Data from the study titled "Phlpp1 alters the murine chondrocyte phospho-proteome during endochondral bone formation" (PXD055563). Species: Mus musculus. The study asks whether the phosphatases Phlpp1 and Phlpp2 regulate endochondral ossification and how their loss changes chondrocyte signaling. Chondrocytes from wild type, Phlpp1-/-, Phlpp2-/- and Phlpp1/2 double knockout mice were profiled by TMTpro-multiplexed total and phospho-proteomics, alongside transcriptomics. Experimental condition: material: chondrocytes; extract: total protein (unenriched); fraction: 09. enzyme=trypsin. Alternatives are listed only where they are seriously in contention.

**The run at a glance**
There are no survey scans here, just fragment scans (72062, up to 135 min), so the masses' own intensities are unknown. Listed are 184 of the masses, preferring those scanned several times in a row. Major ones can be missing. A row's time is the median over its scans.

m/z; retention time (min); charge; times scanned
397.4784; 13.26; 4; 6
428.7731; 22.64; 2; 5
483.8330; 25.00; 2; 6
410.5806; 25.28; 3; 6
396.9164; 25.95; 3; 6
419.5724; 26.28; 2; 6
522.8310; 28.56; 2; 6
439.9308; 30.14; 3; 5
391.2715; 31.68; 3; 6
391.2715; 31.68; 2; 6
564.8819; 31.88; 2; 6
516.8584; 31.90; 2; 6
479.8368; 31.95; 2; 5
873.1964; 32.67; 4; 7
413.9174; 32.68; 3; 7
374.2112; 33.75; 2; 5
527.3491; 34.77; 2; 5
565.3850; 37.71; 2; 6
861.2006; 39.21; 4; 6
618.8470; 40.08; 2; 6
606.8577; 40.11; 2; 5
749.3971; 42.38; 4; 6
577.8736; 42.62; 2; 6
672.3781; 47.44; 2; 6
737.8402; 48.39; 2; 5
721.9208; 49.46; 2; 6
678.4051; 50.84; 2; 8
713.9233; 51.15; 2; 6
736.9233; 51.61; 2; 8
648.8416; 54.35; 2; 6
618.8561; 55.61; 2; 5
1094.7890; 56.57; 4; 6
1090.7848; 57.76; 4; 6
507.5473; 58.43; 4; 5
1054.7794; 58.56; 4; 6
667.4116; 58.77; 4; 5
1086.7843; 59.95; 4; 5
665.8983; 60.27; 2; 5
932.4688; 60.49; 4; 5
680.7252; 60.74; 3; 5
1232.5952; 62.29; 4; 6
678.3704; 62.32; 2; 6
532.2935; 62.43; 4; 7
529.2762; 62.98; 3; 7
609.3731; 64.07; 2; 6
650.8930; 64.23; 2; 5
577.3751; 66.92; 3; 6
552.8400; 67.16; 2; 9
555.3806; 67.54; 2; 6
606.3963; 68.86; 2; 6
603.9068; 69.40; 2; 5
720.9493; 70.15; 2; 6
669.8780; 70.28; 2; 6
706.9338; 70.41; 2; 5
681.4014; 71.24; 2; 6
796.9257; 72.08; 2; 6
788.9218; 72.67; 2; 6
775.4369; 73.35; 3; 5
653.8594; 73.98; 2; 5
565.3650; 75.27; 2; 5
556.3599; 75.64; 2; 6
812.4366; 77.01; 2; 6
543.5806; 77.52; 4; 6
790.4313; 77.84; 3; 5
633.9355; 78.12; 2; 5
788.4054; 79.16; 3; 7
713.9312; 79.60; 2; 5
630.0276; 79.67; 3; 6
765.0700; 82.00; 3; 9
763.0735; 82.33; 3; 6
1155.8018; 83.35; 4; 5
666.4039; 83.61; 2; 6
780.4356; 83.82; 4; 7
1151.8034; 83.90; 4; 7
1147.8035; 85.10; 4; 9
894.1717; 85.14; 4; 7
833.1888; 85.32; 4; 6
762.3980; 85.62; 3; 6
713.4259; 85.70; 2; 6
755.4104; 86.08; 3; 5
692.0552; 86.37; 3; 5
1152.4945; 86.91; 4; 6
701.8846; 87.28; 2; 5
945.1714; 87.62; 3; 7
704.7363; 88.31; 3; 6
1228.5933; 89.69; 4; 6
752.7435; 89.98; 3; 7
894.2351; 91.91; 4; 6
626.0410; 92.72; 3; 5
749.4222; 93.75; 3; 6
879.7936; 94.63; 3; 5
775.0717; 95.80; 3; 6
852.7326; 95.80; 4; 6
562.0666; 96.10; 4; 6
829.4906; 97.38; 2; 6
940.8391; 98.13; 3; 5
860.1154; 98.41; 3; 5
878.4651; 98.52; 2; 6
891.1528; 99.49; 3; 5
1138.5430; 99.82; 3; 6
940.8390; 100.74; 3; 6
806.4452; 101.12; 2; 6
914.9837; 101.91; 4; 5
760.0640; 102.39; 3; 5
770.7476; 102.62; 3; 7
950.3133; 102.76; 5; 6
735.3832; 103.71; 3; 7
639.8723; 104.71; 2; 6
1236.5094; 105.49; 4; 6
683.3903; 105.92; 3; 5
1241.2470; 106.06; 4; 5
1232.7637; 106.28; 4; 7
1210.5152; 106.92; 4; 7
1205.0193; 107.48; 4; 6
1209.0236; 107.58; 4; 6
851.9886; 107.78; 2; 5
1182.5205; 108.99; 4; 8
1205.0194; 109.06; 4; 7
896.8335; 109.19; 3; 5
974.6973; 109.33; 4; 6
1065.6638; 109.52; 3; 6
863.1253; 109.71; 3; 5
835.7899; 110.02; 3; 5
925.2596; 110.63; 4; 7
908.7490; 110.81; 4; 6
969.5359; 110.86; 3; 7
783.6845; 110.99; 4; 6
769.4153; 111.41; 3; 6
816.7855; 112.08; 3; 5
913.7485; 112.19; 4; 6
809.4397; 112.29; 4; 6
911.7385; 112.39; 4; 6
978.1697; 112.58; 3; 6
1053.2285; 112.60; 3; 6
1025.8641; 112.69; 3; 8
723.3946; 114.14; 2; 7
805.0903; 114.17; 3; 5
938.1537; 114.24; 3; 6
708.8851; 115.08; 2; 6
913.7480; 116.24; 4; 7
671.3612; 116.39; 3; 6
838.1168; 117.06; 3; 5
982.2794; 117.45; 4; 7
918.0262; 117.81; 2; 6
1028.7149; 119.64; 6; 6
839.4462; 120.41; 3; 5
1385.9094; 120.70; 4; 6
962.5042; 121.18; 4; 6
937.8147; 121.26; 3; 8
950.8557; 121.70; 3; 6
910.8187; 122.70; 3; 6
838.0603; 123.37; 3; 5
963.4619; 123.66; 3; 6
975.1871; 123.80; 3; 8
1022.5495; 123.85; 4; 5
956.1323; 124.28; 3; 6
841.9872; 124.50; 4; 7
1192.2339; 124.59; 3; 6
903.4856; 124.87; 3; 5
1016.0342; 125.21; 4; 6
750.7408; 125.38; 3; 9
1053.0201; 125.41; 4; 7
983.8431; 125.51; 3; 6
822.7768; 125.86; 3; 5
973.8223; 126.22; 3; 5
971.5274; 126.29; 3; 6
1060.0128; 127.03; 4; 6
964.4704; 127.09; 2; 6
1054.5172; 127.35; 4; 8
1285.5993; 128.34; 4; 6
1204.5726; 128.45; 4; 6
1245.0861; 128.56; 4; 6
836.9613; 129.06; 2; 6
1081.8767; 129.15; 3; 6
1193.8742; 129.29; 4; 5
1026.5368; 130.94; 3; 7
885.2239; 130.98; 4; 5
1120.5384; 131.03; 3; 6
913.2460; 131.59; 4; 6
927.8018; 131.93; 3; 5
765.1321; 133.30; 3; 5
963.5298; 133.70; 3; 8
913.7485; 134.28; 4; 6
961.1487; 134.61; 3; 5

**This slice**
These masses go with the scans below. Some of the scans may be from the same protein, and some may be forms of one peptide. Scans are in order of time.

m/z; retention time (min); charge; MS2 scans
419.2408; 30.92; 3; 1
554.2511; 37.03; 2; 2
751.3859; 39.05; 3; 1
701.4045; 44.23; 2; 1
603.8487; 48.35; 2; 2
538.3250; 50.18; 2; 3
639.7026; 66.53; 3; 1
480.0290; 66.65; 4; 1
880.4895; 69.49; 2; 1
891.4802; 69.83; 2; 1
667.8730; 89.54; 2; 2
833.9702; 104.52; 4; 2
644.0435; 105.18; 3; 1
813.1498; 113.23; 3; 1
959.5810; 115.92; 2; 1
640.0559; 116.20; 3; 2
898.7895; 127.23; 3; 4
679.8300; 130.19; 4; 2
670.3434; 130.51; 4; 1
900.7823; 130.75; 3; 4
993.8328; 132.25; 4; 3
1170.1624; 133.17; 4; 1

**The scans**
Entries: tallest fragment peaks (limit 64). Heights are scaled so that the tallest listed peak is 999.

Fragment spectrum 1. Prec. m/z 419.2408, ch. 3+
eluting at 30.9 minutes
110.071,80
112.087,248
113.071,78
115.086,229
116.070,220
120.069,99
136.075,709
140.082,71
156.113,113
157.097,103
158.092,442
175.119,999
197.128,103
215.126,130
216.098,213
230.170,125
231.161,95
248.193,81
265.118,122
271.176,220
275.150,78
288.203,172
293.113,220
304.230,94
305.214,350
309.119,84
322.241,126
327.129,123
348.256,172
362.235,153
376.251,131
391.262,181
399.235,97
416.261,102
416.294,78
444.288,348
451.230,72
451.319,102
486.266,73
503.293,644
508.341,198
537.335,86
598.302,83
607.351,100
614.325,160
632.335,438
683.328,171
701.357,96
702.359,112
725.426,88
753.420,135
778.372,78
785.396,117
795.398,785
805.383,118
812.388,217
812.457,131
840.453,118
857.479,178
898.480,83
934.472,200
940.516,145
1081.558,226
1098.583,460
Top candidate: [TMTpro]-RYESQLR
How sure: firm
From: Prefoldin subunit 6 (Pfdn6, Q03958)
Ion assignments: 175.119 is y1 | 795.398 is y6 | 136.075 is Y immonium | 503.293 is y4 | 158.092 is y1-NH3 | 632.335 is y5 | 305.214 is whole tag | 112.087 is R-NH3 immonium | 271.176 is y2-NH3 | 293.113 is int YE | 216.098 is int SQ | 288.203 is y2 | 614.325 is y5-H2O | 753.420 is b3 | 812.457 is a4 | 265.118 is int YE-CO | 840.453 is b4 | 416.261 is y3 | 607.351 is b2-NH3 | 399.235 is y3-NH3 | 231.161 is b1 2+ | 725.426 is a3 | 778.372 is y6-NH3 | 486.266 is y4-NH3

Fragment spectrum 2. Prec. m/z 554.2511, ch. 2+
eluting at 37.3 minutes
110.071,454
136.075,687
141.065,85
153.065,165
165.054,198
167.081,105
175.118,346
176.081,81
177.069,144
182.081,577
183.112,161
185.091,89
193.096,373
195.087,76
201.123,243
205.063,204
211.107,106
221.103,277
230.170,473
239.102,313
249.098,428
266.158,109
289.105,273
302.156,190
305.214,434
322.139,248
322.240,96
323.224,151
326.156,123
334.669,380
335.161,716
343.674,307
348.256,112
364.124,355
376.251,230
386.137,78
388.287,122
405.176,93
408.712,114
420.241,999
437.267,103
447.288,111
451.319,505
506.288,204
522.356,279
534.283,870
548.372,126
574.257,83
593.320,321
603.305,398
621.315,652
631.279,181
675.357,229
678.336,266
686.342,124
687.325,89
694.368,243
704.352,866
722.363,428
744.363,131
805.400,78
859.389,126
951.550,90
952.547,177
Top candidate: [TMTpro]-DNSTM[Oxidation]GY
How sure: firm
From: Heat shock protein HSP 90-beta (Hsp90ab1, P11499) (or a close relative)
Ion assignments: 420.241 is b1 | 534.283 is b2 | 704.352 is b4-H2O | 136.075 is Y immonium | 621.315 is b3 | 182.081 is y1 | 305.214 is whole tag | 722.363 is b4 | 603.305 is b3-H2O | 593.320 is a3 | 239.102 is y2 | 322.139 is y3-CH4SO | 694.368 is a4 | 506.288 is a2 | 386.137 is y3 | 805.400 is b5-CH4SO

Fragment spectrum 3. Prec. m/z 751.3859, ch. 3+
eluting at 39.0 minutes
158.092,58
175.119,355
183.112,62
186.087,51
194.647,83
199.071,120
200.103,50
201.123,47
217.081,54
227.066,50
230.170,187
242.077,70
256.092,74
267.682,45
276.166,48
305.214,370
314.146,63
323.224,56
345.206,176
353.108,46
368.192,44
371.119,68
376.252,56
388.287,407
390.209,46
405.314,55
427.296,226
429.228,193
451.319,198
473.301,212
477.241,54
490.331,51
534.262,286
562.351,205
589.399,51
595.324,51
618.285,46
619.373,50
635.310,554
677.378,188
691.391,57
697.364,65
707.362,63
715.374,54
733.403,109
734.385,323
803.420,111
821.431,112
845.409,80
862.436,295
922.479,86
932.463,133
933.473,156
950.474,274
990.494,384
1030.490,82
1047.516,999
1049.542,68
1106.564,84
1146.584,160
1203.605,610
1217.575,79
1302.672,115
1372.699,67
Top candidate: K[TMTpro]EDGSEVGVGGAQVTGSNTR
How sure: fair
Not ruled out: [TMTpro]-KEDGSEVGVGGAQVTGSNTR, speculative
From: Cullin-3 (Cul3, Q9JLV5)
Ion assignments for the leading candidate: 1047.516 is y11 | 1203.605 is y13 | 635.310 is y6 | 990.494 is y10 | 305.214 is whole tag | 175.119 is y1 | 734.385 is y7 | 862.436 is y8 | 534.262 is y5 | 950.474 is b6 | 562.351 is b2 | 677.378 is b3 | 1146.584 is y12 | 933.473 is y9 | 932.463 is b6-H2O | 199.071 is int SE-H2O | 1302.672 is y14 | 821.431 is b5 | 803.420 is b5-H2O | 922.479 is a6 | 1106.564 is b8 | 1030.490 is y11-NH3 | 845.409 is y8-NH3 | 1049.542 is b7 | 1372.699 is b12-H2O | 707.362 is y15-H2O 2+ | 314.146 is int GGAQ | 183.112 is int VT-H2O | 158.092 is y1-NH3 | 405.314 is a1 | 217.081 is int SE | 477.241 is y4 | 186.087 is int GGA | 200.103 is int AQ | 276.166 is y2 | 201.123 is int VT | 618.285 is y6-NH3 | 390.209 is y3

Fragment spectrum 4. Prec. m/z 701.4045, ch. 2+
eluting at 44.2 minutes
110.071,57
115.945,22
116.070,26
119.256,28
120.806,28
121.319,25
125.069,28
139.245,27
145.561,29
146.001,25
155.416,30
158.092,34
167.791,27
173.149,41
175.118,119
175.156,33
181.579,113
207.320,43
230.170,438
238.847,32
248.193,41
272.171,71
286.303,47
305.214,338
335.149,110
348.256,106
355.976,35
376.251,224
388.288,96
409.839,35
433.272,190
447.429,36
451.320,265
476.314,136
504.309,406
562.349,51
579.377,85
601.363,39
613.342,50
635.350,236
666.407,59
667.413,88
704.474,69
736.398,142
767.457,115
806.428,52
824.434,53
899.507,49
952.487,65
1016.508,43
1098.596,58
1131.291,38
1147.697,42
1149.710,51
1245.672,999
Top candidate: [TMTpro]-AGAMTSQK[TMTpro]
How sure: firm
From: Alkaline phosphatase, tissue-nonspecific isozyme (Alpl, P09242)
Ion assignments: 504.309 is b3 | 305.214 is whole tag | 451.320 is y1 | 635.350 is b4 | 376.251 is b1 | 433.272 is b2 | 736.398 is b5 | 476.314 is a3 | 767.457 is y4 | 348.256 is a1 | 579.377 is y2 | 666.407 is y3 | 562.349 is y2-NH3

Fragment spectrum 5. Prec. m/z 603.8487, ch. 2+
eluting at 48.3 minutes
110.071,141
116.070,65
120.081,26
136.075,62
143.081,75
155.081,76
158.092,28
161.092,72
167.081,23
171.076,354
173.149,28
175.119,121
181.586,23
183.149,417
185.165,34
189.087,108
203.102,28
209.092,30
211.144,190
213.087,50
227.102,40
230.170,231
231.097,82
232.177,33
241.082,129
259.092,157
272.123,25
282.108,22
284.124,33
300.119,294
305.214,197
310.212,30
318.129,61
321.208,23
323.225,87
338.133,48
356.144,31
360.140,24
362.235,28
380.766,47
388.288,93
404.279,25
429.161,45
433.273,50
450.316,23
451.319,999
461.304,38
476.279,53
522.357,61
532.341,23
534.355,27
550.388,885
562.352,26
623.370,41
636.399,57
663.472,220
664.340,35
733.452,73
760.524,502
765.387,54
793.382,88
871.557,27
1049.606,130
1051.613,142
Top candidate: STEEPIVK[TMTpro]
How sure: firm
From: Cullin-3 (Cul3, Q9JLV5)
Ion assignments: 451.319 is y1 | 550.388 is y2 | 760.524 is y4 | 183.149 is int PI-CO | 171.076 is b2-H2O | 300.119 is b3-H2O | 663.472 is y3 | 305.214 is whole tag | 211.144 is int PI | 259.092 is int EE | 241.082 is int EE-H2O | 189.087 is b2 | 231.097 is int TE | 161.092 is a2 | 318.129 is b3 | 213.087 is int TE-H2O | 338.133 is int EEP-H2O | 380.766 is y4 2+ | 429.161 is b4-H2O | 227.102 is int EP | 356.144 is int EEP | 209.092 is int EP-H2O | 310.212 is int PIV | 203.102 is int TE-CO | 871.557 is y5-H2O | 360.140 is int TEE

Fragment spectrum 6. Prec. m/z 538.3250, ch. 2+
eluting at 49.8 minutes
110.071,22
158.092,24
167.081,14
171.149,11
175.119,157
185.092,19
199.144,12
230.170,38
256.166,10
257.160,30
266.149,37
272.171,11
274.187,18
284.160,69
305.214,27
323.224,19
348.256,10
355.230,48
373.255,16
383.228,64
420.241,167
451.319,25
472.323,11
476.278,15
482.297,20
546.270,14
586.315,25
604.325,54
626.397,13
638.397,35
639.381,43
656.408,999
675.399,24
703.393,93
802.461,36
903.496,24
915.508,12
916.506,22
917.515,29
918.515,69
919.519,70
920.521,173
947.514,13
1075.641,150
Top candidate: [TMTpro]-DPSVVVR
How sure: firm
From: Importin subunit beta-1 (Kpnb1, P70168)
Ion assignments: 656.408 is y6 | 420.241 is b1 | 175.119 is y1 | 1075.641 is prec | 703.393 is b4 | 284.160 is int PSV | 383.228 is int PSVV | 604.325 is b3 | 639.381 is y6-NH3 | 266.149 is int PSV-H2O | 802.461 is b5 | 638.397 is y6-H2O | 257.160 is y2-NH3 | 305.214 is whole tag | 586.315 is b3-H2O | 158.092 is y1-NH3 | 675.399 is a4 | 482.297 is int PSVVV | 185.092 is int PS | 274.187 is y2 | 373.255 is y3 | 167.081 is int PS-H2O | 199.144 is int VV | 171.149 is int VV-CO | 472.323 is y4

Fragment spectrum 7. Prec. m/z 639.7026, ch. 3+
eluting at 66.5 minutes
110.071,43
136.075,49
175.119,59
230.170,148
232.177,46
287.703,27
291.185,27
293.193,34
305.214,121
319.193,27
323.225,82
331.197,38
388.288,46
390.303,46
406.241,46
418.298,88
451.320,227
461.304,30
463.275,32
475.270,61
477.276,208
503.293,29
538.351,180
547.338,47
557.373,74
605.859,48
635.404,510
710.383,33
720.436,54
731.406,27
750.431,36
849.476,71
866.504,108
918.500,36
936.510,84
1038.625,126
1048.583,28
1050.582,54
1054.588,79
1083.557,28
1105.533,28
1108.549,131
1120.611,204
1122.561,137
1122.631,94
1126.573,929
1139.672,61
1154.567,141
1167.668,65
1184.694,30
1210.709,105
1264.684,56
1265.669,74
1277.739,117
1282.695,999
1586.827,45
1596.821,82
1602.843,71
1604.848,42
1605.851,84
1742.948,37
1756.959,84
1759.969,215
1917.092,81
Top candidate: [TMTpro]-IRYESLTDPSK[TMTpro]
How sure: firm
From: Heat shock protein HSP 90-beta (Hsp90ab1, P11499) (or a close relative)
Ion assignments: 1282.695 is b8 | 635.404 is y3 | 451.320 is y1 | 477.276 is b5 2+ | 538.351 is y2 | 305.214 is whole tag | 866.504 is b4 | 418.298 is b1 | 936.510 is b5-NH3 | 1917.092 is prec | 1265.669 is b8-NH3 | 557.373 is b2-NH3 | 849.476 is b4-NH3 | 1167.668 is b7 | 1139.672 is a7 | 1264.684 is b8-H2O | 720.436 is b3-NH3 | 136.075 is Y immonium | 390.303 is a1 | 750.431 is y4 | 287.703 is b2 2+

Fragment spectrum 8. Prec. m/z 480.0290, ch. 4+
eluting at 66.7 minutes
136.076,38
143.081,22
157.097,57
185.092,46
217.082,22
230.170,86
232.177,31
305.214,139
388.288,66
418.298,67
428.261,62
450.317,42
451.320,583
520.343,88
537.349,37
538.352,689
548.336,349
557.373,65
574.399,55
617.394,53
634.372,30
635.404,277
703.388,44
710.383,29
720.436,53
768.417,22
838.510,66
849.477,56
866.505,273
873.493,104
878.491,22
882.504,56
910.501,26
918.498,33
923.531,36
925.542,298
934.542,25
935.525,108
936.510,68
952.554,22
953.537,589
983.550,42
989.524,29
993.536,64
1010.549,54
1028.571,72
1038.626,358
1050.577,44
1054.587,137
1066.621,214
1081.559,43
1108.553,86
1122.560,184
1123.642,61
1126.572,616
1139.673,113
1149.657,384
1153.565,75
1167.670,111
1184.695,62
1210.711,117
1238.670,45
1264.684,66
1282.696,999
The same neutral mass as scan 7, in a different charge state and at about the same time. Shared peaks include that scan's b1, b4, b7, b8, y1, y2 and y3.
Top candidate: [TMTpro]-IRYESLTDPSK[TMTpro]
How sure: firm
From: Heat shock protein HSP 90-beta (Hsp90ab1, P11499) (or a close relative)
Ion assignments: 1282.696 is b8 | 538.352 is y2 | 953.537 is b5 | 451.320 is y1 | 1149.657 is b7-H2O | 1038.626 is a6 | 925.542 is a5 | 635.404 is y3 | 866.505 is b4 | 1066.621 is b6 | 305.214 is whole tag | 1139.673 is a7 | 1167.670 is b7 | 935.525 is b5-H2O | 520.343 is y2-H2O | 936.510 is b5-NH3 | 418.298 is b1 | 838.510 is a4 | 1264.684 is b8-H2O | 557.373 is b2-NH3 | 157.097 is int PS-CO | 849.477 is b4-NH3 | 574.399 is b2 | 720.436 is b3-NH3 | 617.394 is y3-H2O | 185.092 is int PS | 136.076 is Y immonium | 217.082 is int ES

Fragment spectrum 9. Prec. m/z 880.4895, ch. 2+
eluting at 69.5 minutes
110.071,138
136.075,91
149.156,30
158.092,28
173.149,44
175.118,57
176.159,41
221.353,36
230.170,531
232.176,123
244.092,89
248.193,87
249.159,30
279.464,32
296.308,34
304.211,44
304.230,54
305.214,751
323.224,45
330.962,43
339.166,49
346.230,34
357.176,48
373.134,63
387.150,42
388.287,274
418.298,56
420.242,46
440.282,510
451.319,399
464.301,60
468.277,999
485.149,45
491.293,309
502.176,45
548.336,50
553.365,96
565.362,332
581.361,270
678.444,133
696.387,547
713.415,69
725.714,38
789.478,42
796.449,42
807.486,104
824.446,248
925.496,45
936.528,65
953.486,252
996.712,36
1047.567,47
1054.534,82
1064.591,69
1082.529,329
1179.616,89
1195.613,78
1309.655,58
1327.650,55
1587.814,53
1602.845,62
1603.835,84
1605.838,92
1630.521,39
Top candidate: [TMTpro]-YIDQEELNK[TMTpro]
How sure: firm
From: Heat shock protein HSP 90-beta (Hsp90ab1, P11499) (or a close relative)
Ion assignments: 468.277 is b1 | 305.214 is whole tag | 696.387 is b3 | 440.282 is a1 | 451.319 is y1 | 565.362 is y2 | 1082.529 is b6 | 581.361 is b2 | 953.486 is b5 | 824.446 is b4 | 678.444 is y3 | 807.486 is y4 | 553.365 is a2 | 136.075 is Y immonium | 1179.616 is y7 | 244.092 is int DQ | 1054.534 is a6 | 1195.613 is b7 | 1064.591 is y6 | 936.528 is y5 | 373.134 is int DQE | 1309.655 is b8 | 548.336 is y2-NH3 | 357.176 is int IDQ | 1047.567 is y6-NH3 | 502.176 is int DQEE | 925.496 is a5 | 789.478 is y4-H2O | 387.150 is int QEE | 796.449 is a4

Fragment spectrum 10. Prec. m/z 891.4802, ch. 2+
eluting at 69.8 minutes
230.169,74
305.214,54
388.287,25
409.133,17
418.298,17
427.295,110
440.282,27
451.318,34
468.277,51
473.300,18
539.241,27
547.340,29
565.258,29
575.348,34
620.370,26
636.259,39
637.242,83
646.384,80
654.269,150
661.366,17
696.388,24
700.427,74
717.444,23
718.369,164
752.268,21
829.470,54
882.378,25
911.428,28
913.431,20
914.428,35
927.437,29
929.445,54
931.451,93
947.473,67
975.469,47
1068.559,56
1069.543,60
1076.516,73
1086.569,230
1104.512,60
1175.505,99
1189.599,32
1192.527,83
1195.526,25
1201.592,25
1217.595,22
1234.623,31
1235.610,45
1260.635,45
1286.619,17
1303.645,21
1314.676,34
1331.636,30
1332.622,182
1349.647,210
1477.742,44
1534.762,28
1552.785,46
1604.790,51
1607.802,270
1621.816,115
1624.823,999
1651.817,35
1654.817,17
Top candidate: [TMTpro]-YIDQEELNK[TMTpro] plus a sodium ion in place of a proton (+21.982 Da), site not determined
How sure: tentative
From: Heat shock protein HSP 90-beta (Hsp90ab1, P11499) (or a close relative), if the peptide is right
Ion assignments: 1086.569 is y6 | 1076.516 is a6 | 947.473 is a5 | 1104.512 is b6 | 1069.543 is y6-NH3 | 1068.559 is y6-H2O | 305.214 is whole tag | 468.277 is b1 | 975.469 is b5 | 451.318 is y1 | 1314.676 is y8 | 1189.599 is a7 | 1331.636 is b8 | 440.282 is a1 | 1201.592 is y7 | 696.388 is b3 | 1217.595 is b7 | 1303.645 is a8

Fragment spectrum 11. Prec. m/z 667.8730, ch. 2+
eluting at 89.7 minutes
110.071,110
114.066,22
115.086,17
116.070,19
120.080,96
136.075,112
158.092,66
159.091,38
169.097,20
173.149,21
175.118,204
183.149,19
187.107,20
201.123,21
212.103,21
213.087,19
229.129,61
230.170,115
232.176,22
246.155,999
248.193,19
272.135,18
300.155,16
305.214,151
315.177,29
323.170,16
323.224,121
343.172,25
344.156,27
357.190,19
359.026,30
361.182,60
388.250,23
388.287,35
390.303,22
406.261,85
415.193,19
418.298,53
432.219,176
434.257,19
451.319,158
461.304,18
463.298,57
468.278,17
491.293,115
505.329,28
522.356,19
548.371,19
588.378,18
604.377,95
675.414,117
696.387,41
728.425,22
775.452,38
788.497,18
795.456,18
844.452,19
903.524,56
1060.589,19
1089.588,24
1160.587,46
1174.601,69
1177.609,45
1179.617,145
Top candidate: [TMTpro]-WLAIDAN[Deamidated]AR
How sure: firm
From: Importin subunit beta-1 (Kpnb1, P70168)
Ion assignments: 246.155 is y2 | 175.118 is y1 | 432.219 is y4 | 305.214 is whole tag | 675.414 is b3 | 491.293 is b1 | 604.377 is b2 | 158.092 is y1-NH3 | 229.129 is y2-NH3 | 361.182 is y3 | 463.298 is a1 | 903.524 is b5 | 159.091 is W immonium | 344.156 is y3-NH3 | 343.172 is y3-H2O | 1089.588 is b7 | 415.193 is y4-NH3 | 844.452 is y8 | 788.497 is b4 | 300.155 is int AID

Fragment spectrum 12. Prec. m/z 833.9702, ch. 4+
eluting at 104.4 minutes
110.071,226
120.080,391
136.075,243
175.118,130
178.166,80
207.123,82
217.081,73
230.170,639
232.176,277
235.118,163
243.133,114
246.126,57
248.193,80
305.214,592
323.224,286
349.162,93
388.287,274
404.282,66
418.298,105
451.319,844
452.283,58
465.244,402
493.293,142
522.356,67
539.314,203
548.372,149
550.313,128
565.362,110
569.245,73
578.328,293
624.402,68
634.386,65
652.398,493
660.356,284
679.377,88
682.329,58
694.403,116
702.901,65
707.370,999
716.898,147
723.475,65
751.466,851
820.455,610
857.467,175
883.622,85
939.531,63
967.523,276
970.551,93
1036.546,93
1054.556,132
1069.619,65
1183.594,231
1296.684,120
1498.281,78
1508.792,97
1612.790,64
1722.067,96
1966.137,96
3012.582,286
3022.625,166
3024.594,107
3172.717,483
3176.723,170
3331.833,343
Top candidate: [TMTpro]-C[Carbamidomethyl]LELFSELAEDK[TMTpro]ENYK[TMTpro]K[TMTpro]
How sure: firm
From: Heat shock protein HSP 90-beta (Hsp90ab1, P11499)
Ion assignments: 707.370 is b3 | 451.319 is y1 | 820.455 is b4 | 305.214 is whole tag | 465.244 is b1 | 120.080 is F immonium | 578.328 is b2 | 967.523 is b5 | 136.075 is Y immonium | 1183.594 is b7 | 1054.556 is b6 | 1296.684 is b8 | 1966.137 is y8 | 1722.067 is y6 | 1036.546 is b6-H2O | 679.377 is a3 | 883.622 is y2 | 939.531 is a5

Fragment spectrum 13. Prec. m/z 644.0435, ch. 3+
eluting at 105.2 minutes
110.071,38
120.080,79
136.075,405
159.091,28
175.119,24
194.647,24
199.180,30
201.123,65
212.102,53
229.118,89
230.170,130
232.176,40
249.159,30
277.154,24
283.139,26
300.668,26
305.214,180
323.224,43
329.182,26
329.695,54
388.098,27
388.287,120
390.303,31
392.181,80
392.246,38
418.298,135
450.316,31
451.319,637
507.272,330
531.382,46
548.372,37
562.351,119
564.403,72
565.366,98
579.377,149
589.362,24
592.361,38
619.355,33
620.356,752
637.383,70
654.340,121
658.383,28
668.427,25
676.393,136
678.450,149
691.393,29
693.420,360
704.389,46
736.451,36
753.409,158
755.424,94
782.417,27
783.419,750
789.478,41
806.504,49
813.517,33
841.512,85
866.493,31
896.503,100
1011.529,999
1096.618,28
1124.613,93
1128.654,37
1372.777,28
Top candidate: [TMTpro]-SDLYLDLINQK[TMTpro]
How sure: firm
From: Regulator of G-protein signaling 3 (Rgs3, Q9DC04)
Ion assignments: 1011.529 is b6 | 620.356 is b3 | 783.419 is b4 | 451.319 is y1 | 136.075 is Y immonium | 693.420 is y3 | 507.272 is b2 | 305.214 is whole tag | 579.377 is y2 | 676.393 is y3-NH3 | 562.351 is y2-NH3 | 896.503 is b5 | 755.424 is a4 | 1124.613 is b7 | 229.118 is int DL | 392.181 is int DLY | 201.123 is int DL-CO | 806.504 is y4 | 789.478 is y4-NH3 | 392.246 is b1 | 592.361 is a3 | 249.159 is int LY-CO | 1096.618 is a7 | 277.154 is int LY

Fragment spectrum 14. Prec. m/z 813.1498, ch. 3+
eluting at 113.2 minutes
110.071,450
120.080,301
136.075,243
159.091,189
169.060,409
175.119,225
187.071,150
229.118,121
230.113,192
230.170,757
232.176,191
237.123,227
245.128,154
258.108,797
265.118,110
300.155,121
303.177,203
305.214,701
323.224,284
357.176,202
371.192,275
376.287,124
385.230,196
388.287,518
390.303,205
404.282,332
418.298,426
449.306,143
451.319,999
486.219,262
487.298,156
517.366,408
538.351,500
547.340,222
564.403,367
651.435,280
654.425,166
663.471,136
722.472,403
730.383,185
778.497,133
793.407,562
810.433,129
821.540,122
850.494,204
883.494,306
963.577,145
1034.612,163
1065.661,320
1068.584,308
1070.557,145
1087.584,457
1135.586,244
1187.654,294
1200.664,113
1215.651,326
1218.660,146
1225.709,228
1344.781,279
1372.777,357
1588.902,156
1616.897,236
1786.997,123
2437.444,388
Top candidate: [TMTpro]-LEMDK[TMTpro]FPFVALSK[TMTpro]
How sure: firm
From: Alkaline phosphatase, tissue-nonspecific isozyme (Alpl, P09242)
Ion assignments: 451.319 is y1 | 305.214 is whole tag | 793.407 is b4 | 538.351 is y2 | 418.298 is b1 | 722.472 is y4 | 2437.444 is prec | 1372.777 is b6 | 1065.661 is y7 | 120.080 is F immonium | 651.435 is y3 | 1344.781 is a6 | 1616.897 is b8 | 1225.709 is b5 | 547.340 is b2 | 390.303 is a1 | 1588.902 is a8 | 1786.997 is b10 | 821.540 is y5

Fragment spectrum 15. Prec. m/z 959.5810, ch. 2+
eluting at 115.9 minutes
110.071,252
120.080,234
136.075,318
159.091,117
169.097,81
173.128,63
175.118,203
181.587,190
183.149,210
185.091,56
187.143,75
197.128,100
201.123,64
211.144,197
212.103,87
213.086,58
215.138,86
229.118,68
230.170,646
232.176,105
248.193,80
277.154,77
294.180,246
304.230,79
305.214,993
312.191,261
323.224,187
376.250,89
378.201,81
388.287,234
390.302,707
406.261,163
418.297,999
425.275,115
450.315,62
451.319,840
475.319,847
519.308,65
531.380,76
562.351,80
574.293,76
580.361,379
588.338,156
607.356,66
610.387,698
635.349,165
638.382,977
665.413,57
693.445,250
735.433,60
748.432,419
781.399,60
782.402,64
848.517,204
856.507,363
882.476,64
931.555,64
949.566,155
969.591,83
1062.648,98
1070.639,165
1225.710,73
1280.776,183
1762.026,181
Top candidate: [TMTpro]-IGYPITLYLEK[TMTpro]
How sure: firm
From: Heat shock protein HSP 90-beta (Hsp90ab1, P11499)
Ion assignments: 418.297 is b1 | 305.214 is whole tag | 638.382 is b3 | 475.319 is b2 | 451.319 is y1 | 390.302 is a1 | 610.387 is a3 | 580.361 is y2 | 856.507 is y4 | 136.075 is Y immonium | 312.191 is int PIT | 693.445 is y3 | 294.180 is int PIT-H2O | 183.149 is int PI-CO | 848.517 is b5 | 211.144 is int PI | 1280.776 is y8 | 1070.639 is y6 | 588.338 is int PITLY | 949.566 is b6 | 425.275 is int PITL | 197.128 is int IT-H2O | 1062.648 is b7 | 215.138 is int IT | 969.591 is y5 | 378.201 is int TLY | 562.351 is y2-H2O | 277.154 is int LY | 187.143 is int IT-CO | 1225.710 is b8 | 931.555 is b6-H2O | 735.433 is b4

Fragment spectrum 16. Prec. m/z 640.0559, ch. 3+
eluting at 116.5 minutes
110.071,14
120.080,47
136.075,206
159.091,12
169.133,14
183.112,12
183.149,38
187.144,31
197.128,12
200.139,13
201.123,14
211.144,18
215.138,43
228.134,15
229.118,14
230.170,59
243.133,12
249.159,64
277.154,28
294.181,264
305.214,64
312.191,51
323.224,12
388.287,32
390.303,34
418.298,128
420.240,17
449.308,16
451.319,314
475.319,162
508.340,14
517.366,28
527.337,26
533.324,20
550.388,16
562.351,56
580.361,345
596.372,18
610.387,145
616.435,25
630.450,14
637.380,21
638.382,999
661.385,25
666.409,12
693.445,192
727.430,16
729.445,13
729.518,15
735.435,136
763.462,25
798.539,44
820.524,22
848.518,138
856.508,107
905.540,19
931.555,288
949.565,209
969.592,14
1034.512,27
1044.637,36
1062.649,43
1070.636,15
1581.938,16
Same neutral mass as scan 15, at another charge. Shared peaks include that scan's b6, b7, y1, y2, y3, y4, y5 and y6.
Top candidate: [TMTpro]-IGYPITLYLEK[TMTpro]
How sure: firm
From: Heat shock protein HSP 90-beta (Hsp90ab1, P11499)
Ion assignments: 638.382 is b3 | 580.361 is y2 | 451.319 is y1 | 931.555 is b6-H2O | 294.181 is int PIT-H2O | 949.565 is b6 | 136.075 is Y immonium | 693.445 is y3 | 475.319 is b2 | 610.387 is a3 | 848.518 is b5 | 735.435 is b4 | 418.298 is b1 | 856.508 is y4 | 249.159 is int LY-CO | 305.214 is whole tag | 562.351 is y2-H2O | 312.191 is int PIT | 215.138 is int IT | 1062.649 is b7 | 183.149 is int PI-CO | 1044.637 is b7-H2O | 390.303 is a1 | 187.144 is int IT-CO | 277.154 is int LY | 820.524 is a5 | 211.144 is int PI | 420.240 is y4-NH3 2+ | 1070.636 is y6 | 969.592 is y5 | 197.128 is int IT-H2O | 243.133 is int LE

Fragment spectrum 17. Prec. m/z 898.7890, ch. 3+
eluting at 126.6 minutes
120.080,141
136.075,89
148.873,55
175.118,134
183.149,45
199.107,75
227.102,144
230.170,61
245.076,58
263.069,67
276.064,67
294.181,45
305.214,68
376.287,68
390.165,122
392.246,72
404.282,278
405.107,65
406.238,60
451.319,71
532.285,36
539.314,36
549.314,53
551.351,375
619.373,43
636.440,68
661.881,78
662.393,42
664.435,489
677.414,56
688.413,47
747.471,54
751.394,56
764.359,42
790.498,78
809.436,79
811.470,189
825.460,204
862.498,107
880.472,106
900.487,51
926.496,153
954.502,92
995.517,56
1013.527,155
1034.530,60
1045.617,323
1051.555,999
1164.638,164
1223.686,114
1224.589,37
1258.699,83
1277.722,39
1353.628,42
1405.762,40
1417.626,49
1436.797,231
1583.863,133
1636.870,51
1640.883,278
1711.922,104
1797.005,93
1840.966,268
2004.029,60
Top candidate: [TMTpro]-VFIM[Oxidation]DSC[Carbamidomethyl]DELIPEYLNFIR
How sure: firm
From: Heat shock protein HSP 90-beta (Hsp90ab1, P11499)
Ion assignments: 1051.555 is y8 | 664.435 is b3 | 551.351 is b2 | 404.282 is b1 | 825.460 is y6 | 811.470 is b4 | 1164.638 is y9 | 1013.527 is b6 | 926.496 is b5 | 227.102 is int PE | 120.080 is F immonium | 175.118 is y1 | 390.165 is int PEY | 862.498 is b5-CH4SO | 954.502 is y7 | 136.075 is Y immonium | 199.107 is int PE-CO | 305.214 is whole tag | 376.287 is a1 | 636.440 is a3 | 263.069 is int M[Oxidation]D | 276.064 is int C[Carbamidomethyl]D | 405.107 is int C[Carbamidomethyl]DE | 1034.530 is y8-NH3 | 245.076 is int DE | 995.517 is b6-H2O | 747.471 is b4-CH4SO | 549.314 is y4 | 1417.626 is b9 | 1353.628 is b9-CH4SO | 662.393 is y5 | 764.359 is y18 3+ | 1277.722 is y10 | 1224.589 is b8-CH4SO | 532.285 is y4-NH3

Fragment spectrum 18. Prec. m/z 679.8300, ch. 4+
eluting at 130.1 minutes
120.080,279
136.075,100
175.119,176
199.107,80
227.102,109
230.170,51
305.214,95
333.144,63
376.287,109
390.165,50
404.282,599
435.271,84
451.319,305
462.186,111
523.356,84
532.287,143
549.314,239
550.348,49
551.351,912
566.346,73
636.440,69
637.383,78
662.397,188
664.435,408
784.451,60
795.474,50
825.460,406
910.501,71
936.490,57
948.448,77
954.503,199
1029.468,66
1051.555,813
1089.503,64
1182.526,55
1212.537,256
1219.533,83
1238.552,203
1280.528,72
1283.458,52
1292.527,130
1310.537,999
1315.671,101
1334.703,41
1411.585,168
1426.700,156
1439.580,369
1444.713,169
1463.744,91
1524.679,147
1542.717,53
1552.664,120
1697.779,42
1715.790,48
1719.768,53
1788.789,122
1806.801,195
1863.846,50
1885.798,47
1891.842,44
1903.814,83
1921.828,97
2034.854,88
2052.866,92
Relative to scan 17, this peptide measures about 21.95 Da heavier. Recurring here: scan 17's b2, b3, y1, y4, y5, y6, y7 and y8. Shifted by that mass: that scan's b9 to 1439.580.
Top candidate: [TMTpro]-VFIMDSC[Carbamidomethyl]DELIPEYLNFIR with a calcium ion in place of two protons (+37.947 Da) (unlocalised)
How sure: good
From: Heat shock protein HSP 90-beta (Hsp90ab1, P11499)
Ion assignments: 551.351 is b2 | 1051.555 is y8 | 404.282 is b1 | 664.435 is b3 | 825.460 is y6 | 1439.580 is b9 | 120.080 is F immonium | 549.314 is y4 | 954.503 is y7 | 1806.801 is y14 | 662.397 is y5 | 175.119 is y1 | 1444.713 is y11 | 1411.585 is a9 | 1426.700 is y11-H2O | 532.287 is y4-NH3 | 1788.789 is y14-H2O | 1552.664 is b10 | 227.102 is int PE | 376.287 is a1 | 136.075 is Y immonium | 1921.828 is y15 | 305.214 is whole tag | 2052.866 is y16 | 2034.854 is y16-H2O | 523.356 is a2 | 435.271 is y3 | 1903.814 is y15-H2O | 199.107 is int PE-CO | 910.501 is b5 | 636.440 is a3 | 936.490 is y7-H2O | 1719.768 is y13 | 1542.717 is y12-NH3 | 1863.846 is a13 | 795.474 is b4 | 390.165 is int PEY | 1891.842 is b13

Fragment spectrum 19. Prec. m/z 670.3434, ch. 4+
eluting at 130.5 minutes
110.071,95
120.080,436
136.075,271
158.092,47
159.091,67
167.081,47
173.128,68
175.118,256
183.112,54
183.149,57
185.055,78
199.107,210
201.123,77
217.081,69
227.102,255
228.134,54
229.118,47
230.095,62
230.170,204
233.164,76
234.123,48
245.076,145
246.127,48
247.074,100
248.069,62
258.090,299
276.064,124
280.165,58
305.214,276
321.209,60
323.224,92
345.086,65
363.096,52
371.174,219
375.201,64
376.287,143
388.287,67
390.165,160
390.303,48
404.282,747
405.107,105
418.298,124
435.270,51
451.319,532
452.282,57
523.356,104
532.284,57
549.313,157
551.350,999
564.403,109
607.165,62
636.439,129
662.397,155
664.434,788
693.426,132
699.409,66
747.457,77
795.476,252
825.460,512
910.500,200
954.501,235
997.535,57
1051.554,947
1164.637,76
Against scan 17, the neutral mass is about 16.00 Da lighter. Shared peaks include scan 17's b3, y1, y4, y5, y6, y7, y8 and y9. Moved by the same mass: that scan's b4 to 795.476, b5 to 910.500, b6 to 997.535.
Top candidate: [TMTpro]-VFIMDSC[Carbamidomethyl]DELIPEYLNFIR
How sure: firm
From: Heat shock protein HSP 90-beta (Hsp90ab1, P11499)
Ion assignments: 551.350 is b2 | 1051.554 is y8 | 664.434 is b3 | 404.282 is b1 | 825.460 is y6 | 120.080 is F immonium | 305.214 is whole tag | 136.075 is Y immonium | 175.118 is y1 | 227.102 is int PE | 795.476 is b4 | 954.501 is y7 | 199.107 is int PE-CO | 910.500 is b5 | 390.165 is int PEY | 549.313 is y4 | 662.397 is y5 | 245.076 is int DE | 376.287 is a1 | 636.439 is a3 | 276.064 is int C[Carbamidomethyl]D | 405.107 is int C[Carbamidomethyl]DE | 523.356 is a2 | 247.074 is int MD | 1164.637 is y9 | 217.081 is int DE-CO | 345.086 is int DSC[Carbamidomethyl]-H2O | 375.201 is int LNF | 248.069 is int SC[Carbamidomethyl] | 532.284 is y4-NH3 | 997.535 is b6 | 228.134 is int LN | 363.096 is int DSC[Carbamidomethyl] | 435.270 is y3 | 158.092 is y1-NH3

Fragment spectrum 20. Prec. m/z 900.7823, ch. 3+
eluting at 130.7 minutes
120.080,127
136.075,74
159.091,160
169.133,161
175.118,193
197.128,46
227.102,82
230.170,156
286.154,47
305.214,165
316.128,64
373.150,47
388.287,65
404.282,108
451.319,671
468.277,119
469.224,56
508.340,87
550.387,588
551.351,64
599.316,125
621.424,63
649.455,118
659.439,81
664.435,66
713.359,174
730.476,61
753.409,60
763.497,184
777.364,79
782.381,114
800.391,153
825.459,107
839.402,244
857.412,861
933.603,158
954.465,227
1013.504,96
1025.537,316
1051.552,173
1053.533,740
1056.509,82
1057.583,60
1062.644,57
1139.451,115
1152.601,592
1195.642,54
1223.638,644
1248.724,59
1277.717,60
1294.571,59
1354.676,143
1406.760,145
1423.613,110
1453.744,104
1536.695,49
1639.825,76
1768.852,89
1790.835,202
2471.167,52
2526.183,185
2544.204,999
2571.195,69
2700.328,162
Against scan 19, this peptide measures about 21.98 Da heavier. The peaks in common include that scan's b1, b2, b3, y1, y6 and y8.
Top candidate: [TMTpro]-VFIMDSC[Carbamidomethyl]DELIPEYLNFIR and a sodium ion in place of a proton (+21.982 Da), position not fixed by the fragments
How sure: fair
From: Heat shock protein HSP 90-beta (Hsp90ab1, P11499), if the peptide is right
Ion assignments: 1790.835 is y14 | 175.118 is y1 | 1051.552 is y8 | 305.214 is whole tag | 2700.328 is prec | 1406.760 is y11 | 120.080 is F immonium | 1423.613 is b9 | 404.282 is b1 | 825.459 is y6 | 136.075 is Y immonium | 664.435 is b3 | 551.351 is b2 | 1277.717 is y10 | 1294.571 is b8 | 1536.695 is b10

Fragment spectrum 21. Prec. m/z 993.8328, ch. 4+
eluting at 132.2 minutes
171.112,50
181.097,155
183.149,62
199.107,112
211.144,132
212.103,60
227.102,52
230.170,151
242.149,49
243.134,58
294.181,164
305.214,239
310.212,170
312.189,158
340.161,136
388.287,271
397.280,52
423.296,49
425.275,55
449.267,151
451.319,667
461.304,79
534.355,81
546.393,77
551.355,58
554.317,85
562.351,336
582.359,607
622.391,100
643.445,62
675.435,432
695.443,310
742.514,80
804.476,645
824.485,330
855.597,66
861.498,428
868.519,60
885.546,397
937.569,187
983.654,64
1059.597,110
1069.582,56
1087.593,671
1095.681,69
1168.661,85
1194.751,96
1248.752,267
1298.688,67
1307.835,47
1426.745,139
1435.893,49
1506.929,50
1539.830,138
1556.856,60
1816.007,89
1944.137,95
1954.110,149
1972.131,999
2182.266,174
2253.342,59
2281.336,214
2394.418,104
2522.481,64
Top candidate: [TMTpro]-GSILEGPEPNQLK[TMTpro]PLVIQAMPTLIELMK[TMTpro]
How sure: firm
From: Importin subunit beta-1 (Kpnb1, P70168)
Ion assignments: 1972.131 is b13 | 1087.593 is b8 | 451.319 is y1 | 804.476 is b5 | 582.359 is y2 | 675.435 is b4 | 861.498 is b6 | 885.546 is int PNQLK[TMTpro] | 562.351 is b3 | 824.485 is y4 | 695.443 is y3 | 1248.752 is y8 | 305.214 is whole tag | 2281.336 is b16 | 937.569 is y5 | 2182.266 is b15 | 310.212 is int PLV | 294.181 is int PTL-H2O | 312.189 is int PTL | 181.097 is int PT-H2O | 449.267 is b2 | 1954.110 is b13-H2O | 1426.745 is b11 | 1539.830 is b12 | 340.161 is int PNQ | 211.144 is int PL | 199.107 is int PT | 1059.597 is a8 | 2394.418 is b17 | 622.391 is int PLVIQA | 1944.137 is a13 | 554.317 is int PTLIE | 534.355 is a3 | 742.514 is int K[TMTpro]PLV | 546.393 is int LK[TMTpro] | 1298.688 is b10 | 2522.481 is b18 | 643.445 is int LK[TMTpro]P | 183.149 is int PL-CO | 212.103 is int PN | 2253.342 is a16 | 551.355 is int PLVIQ | 243.134 is int LE | 1069.582 is b8-H2O | 425.275 is int PTLI | 227.102 is int PE | 171.112 is int PT-CO | 423.296 is int PLVI | 242.149 is int QL

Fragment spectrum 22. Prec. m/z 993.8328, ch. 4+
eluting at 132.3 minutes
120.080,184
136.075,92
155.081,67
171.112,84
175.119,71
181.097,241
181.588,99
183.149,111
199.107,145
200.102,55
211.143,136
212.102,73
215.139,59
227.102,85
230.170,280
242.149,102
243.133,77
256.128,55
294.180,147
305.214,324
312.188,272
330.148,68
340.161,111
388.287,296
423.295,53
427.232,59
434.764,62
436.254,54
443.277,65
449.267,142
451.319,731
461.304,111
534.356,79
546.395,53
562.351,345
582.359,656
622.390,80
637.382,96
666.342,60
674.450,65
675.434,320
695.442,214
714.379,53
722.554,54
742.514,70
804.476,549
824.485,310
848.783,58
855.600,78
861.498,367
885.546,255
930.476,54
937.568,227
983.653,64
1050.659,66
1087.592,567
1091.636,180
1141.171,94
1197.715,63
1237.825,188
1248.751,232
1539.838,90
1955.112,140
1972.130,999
The same precursor as scan 21 and at about the same time. Shared peaks include that scan's b12, b13, y1, y2, y3, y4, y5 and y8.
Top candidate: [TMTpro]-GSILEGPEPNQLK[TMTpro]PLVIQAMPTLIELMK[TMTpro]
How sure: firm
From: Importin subunit beta-1 (Kpnb1, P70168)
Ion assignments: 1972.130 is b13 | 451.319 is y1 | 582.359 is y2 | 1087.592 is b8 | 804.476 is b5 | 861.498 is b6 | 562.351 is b3 | 305.214 is whole tag | 675.434 is b4 | 824.485 is y4 | 885.546 is int PNQLK[TMTpro] | 181.097 is int PT-H2O | 1248.751 is y8 | 937.568 is y5 | 695.442 is y3 | 1091.636 is b15 2+ | 199.107 is int PT | 449.267 is b2 | 1955.112 is b13-NH3 | 211.143 is int PL | 183.149 is int PL-CO | 340.161 is int PNQ | 242.149 is int QL | 1141.171 is b16 2+ | 1539.838 is b12 | 227.102 is int PE | 171.112 is int PT-CO | 622.390 is int PLVIQA | 534.356 is a3 | 243.133 is int LE | 212.102 is int PN | 742.514 is int K[TMTpro]PLV | 330.148 is int MPT | 155.081 is int GP | 1050.659 is y6 | 674.450 is int QLK[TMTpro] | 1197.715 is b17 2+ | 215.139 is int TL | 200.102 is int QA | 423.295 is int PLVI | 546.395 is int LK[TMTpro]

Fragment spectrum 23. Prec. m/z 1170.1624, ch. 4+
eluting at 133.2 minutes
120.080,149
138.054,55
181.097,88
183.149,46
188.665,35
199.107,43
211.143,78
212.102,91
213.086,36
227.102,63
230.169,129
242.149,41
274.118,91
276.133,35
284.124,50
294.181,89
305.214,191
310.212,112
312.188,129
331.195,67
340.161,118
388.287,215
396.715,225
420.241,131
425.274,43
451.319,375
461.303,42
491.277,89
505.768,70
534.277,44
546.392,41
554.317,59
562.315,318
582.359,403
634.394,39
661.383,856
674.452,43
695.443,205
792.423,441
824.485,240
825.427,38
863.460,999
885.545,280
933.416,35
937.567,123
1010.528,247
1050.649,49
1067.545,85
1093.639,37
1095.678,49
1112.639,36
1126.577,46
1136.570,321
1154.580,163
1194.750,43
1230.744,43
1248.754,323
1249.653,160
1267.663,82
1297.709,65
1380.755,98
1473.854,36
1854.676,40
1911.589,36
Compared with scan 21, the neutral mass is about 705.32 Da heavier. The peaks in common include that scan's y1, y2, y3, y4, y5 and y8. Shifted by that mass: that scan's b2 to 1154.580 (b9 here), b3 to 1267.663 (b10 here), b4 to 1380.755 (b11 here).
Top candidate: [TMTpro]-DAAVMAFGSILEGPEPNQLK[TMTpro]PLVIQAMPTLIELMK[TMTpro]
How sure: firm
From: Importin subunit beta-1 (Kpnb1, P70168)
Ion assignments: 863.460 is b6 | 661.383 is b4 | 792.423 is b5 | 582.359 is y2 | 451.319 is y1 | 1248.754 is y8 | 1136.570 is b9-H2O | 562.315 is b3 | 885.545 is int PNQLK[TMTpro] | 1010.528 is b7 | 824.485 is y4 | 695.443 is y3 | 305.214 is whole tag | 1154.580 is b9 | 1249.653 is b10-H2O | 120.080 is F immonium | 420.241 is b1 | 937.567 is y5 | 340.161 is int PNQ | 310.212 is int PLV | 1380.755 is b11 | 212.102 is int PN | 491.277 is b2 | 181.097 is int PT-H2O | 1067.545 is b8 | 1267.663 is b10 | 211.143 is int PL | 227.102 is int PE | 554.317 is int PTLIE | 284.124 is int EGP | 1050.649 is y6 | 183.149 is int PL-CO | 674.452 is int QLK[TMTpro] | 199.107 is int PT | 425.274 is int PTLI | 1230.744 is y8-H2O | 546.392 is int LK[TMTpro] | 242.149 is int QL | 276.133 is int AFG

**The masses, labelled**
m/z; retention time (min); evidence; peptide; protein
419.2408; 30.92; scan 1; [TMTpro]-RYESQLR; Pfdn6
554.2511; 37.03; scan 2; [TMTpro]-DNSTM[Oxidation]GY; Hsp90ab1 (or a close relative)
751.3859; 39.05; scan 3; K[TMTpro]EDGSEVGVGGAQVTGSNTR (site uncertain); Cul3
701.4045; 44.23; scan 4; [TMTpro]-AGAMTSQK[TMTpro]; Alpl
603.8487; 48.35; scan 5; STEEPIVK[TMTpro]; Cul3
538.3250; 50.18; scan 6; [TMTpro]-DPSVVVR; Kpnb1
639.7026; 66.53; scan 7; [TMTpro]-IRYESLTDPSK[TMTpro]; Hsp90ab1 (or a close relative)
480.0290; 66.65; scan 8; [TMTpro]-IRYESLTDPSK[TMTpro]; Hsp90ab1 (or a close relative)
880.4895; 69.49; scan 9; [TMTpro]-YIDQEELNK[TMTpro]; Hsp90ab1 (or a close relative)
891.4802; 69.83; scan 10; [TMTpro]-YIDQEELNK[TMTpro] with a sodium ion in place of a proton (+21.982 Da); the site is not settled (only a guess); Hsp90ab1 (or a close relative), if the peptide is right
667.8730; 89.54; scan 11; [TMTpro]-WLAIDAN[Deamidated]AR; Kpnb1
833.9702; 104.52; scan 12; [TMTpro]-C[Carbamidomethyl]LELFSELAEDK[TMTpro]ENYK[TMTpro]K[TMTpro]; Hsp90ab1
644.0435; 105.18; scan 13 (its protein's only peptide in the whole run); [TMTpro]-SDLYLDLINQK[TMTpro]; Rgs3 (rests on one peptide)
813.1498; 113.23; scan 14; [TMTpro]-LEMDK[TMTpro]FPFVALSK[TMTpro]; Alpl
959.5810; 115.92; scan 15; [TMTpro]-IGYPITLYLEK[TMTpro]; Hsp90ab1
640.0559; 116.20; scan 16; [TMTpro]-IGYPITLYLEK[TMTpro]; Hsp90ab1
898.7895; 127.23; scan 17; [TMTpro]-VFIM[Oxidation]DSC[Carbamidomethyl]DELIPEYLNFIR; Hsp90ab1
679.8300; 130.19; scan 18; [TMTpro]-VFIMDSC[Carbamidomethyl]DELIPEYLNFIR with a calcium ion in place of two protons (+37.947 Da) (unlocalised); Hsp90ab1
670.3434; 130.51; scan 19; [TMTpro]-VFIMDSC[Carbamidomethyl]DELIPEYLNFIR; Hsp90ab1
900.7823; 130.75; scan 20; [TMTpro]-VFIMDSC[Carbamidomethyl]DELIPEYLNFIR plus a sodium ion in place of a proton (+21.982 Da), site not determined (uncertain); Hsp90ab1, if the peptide is right
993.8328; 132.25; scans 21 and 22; [TMTpro]-GSILEGPEPNQLK[TMTpro]PLVIQAMPTLIELMK[TMTpro]; Kpnb1
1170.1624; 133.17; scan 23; [TMTpro]-DAAVMAFGSILEGPEPNQLK[TMTpro]PLVIQAMPTLIELMK[TMTpro]; Kpnb1

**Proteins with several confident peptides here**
- Scans 2, 7, 8, 9, 12, 15, 16, 17, 18 and 19: 6 peptides of Heat shock protein HSP 90-beta (Hsp90ab1, P11499). These scans cover residues 54-64, 209-219, 276-284, 360-378, 412-428 and 613-619 of its 724 residues. 3 of the peptides could also come from a close relative. Scans 10 and 20 may belong here too.
- Scans 3 and 5: 2 peptides of Cullin-3 (Cul3, Q9JLV5). These scans cover residues 255-262 and 569-588 of its 768 residues.
- Scans 4 and 14: 2 peptides of Alkaline phosphatase, tissue-nonspecific isozyme (Alpl, P09242). These scans cover residues 87-99 and 362-369 of its 524 residues.
- Scans 6, 11, 21, 22 and 23: 4 peptides of Importin subunit beta-1 (Kpnb1, P70168). These scans cover residues 80-88 and 384-425 of its 876 residues.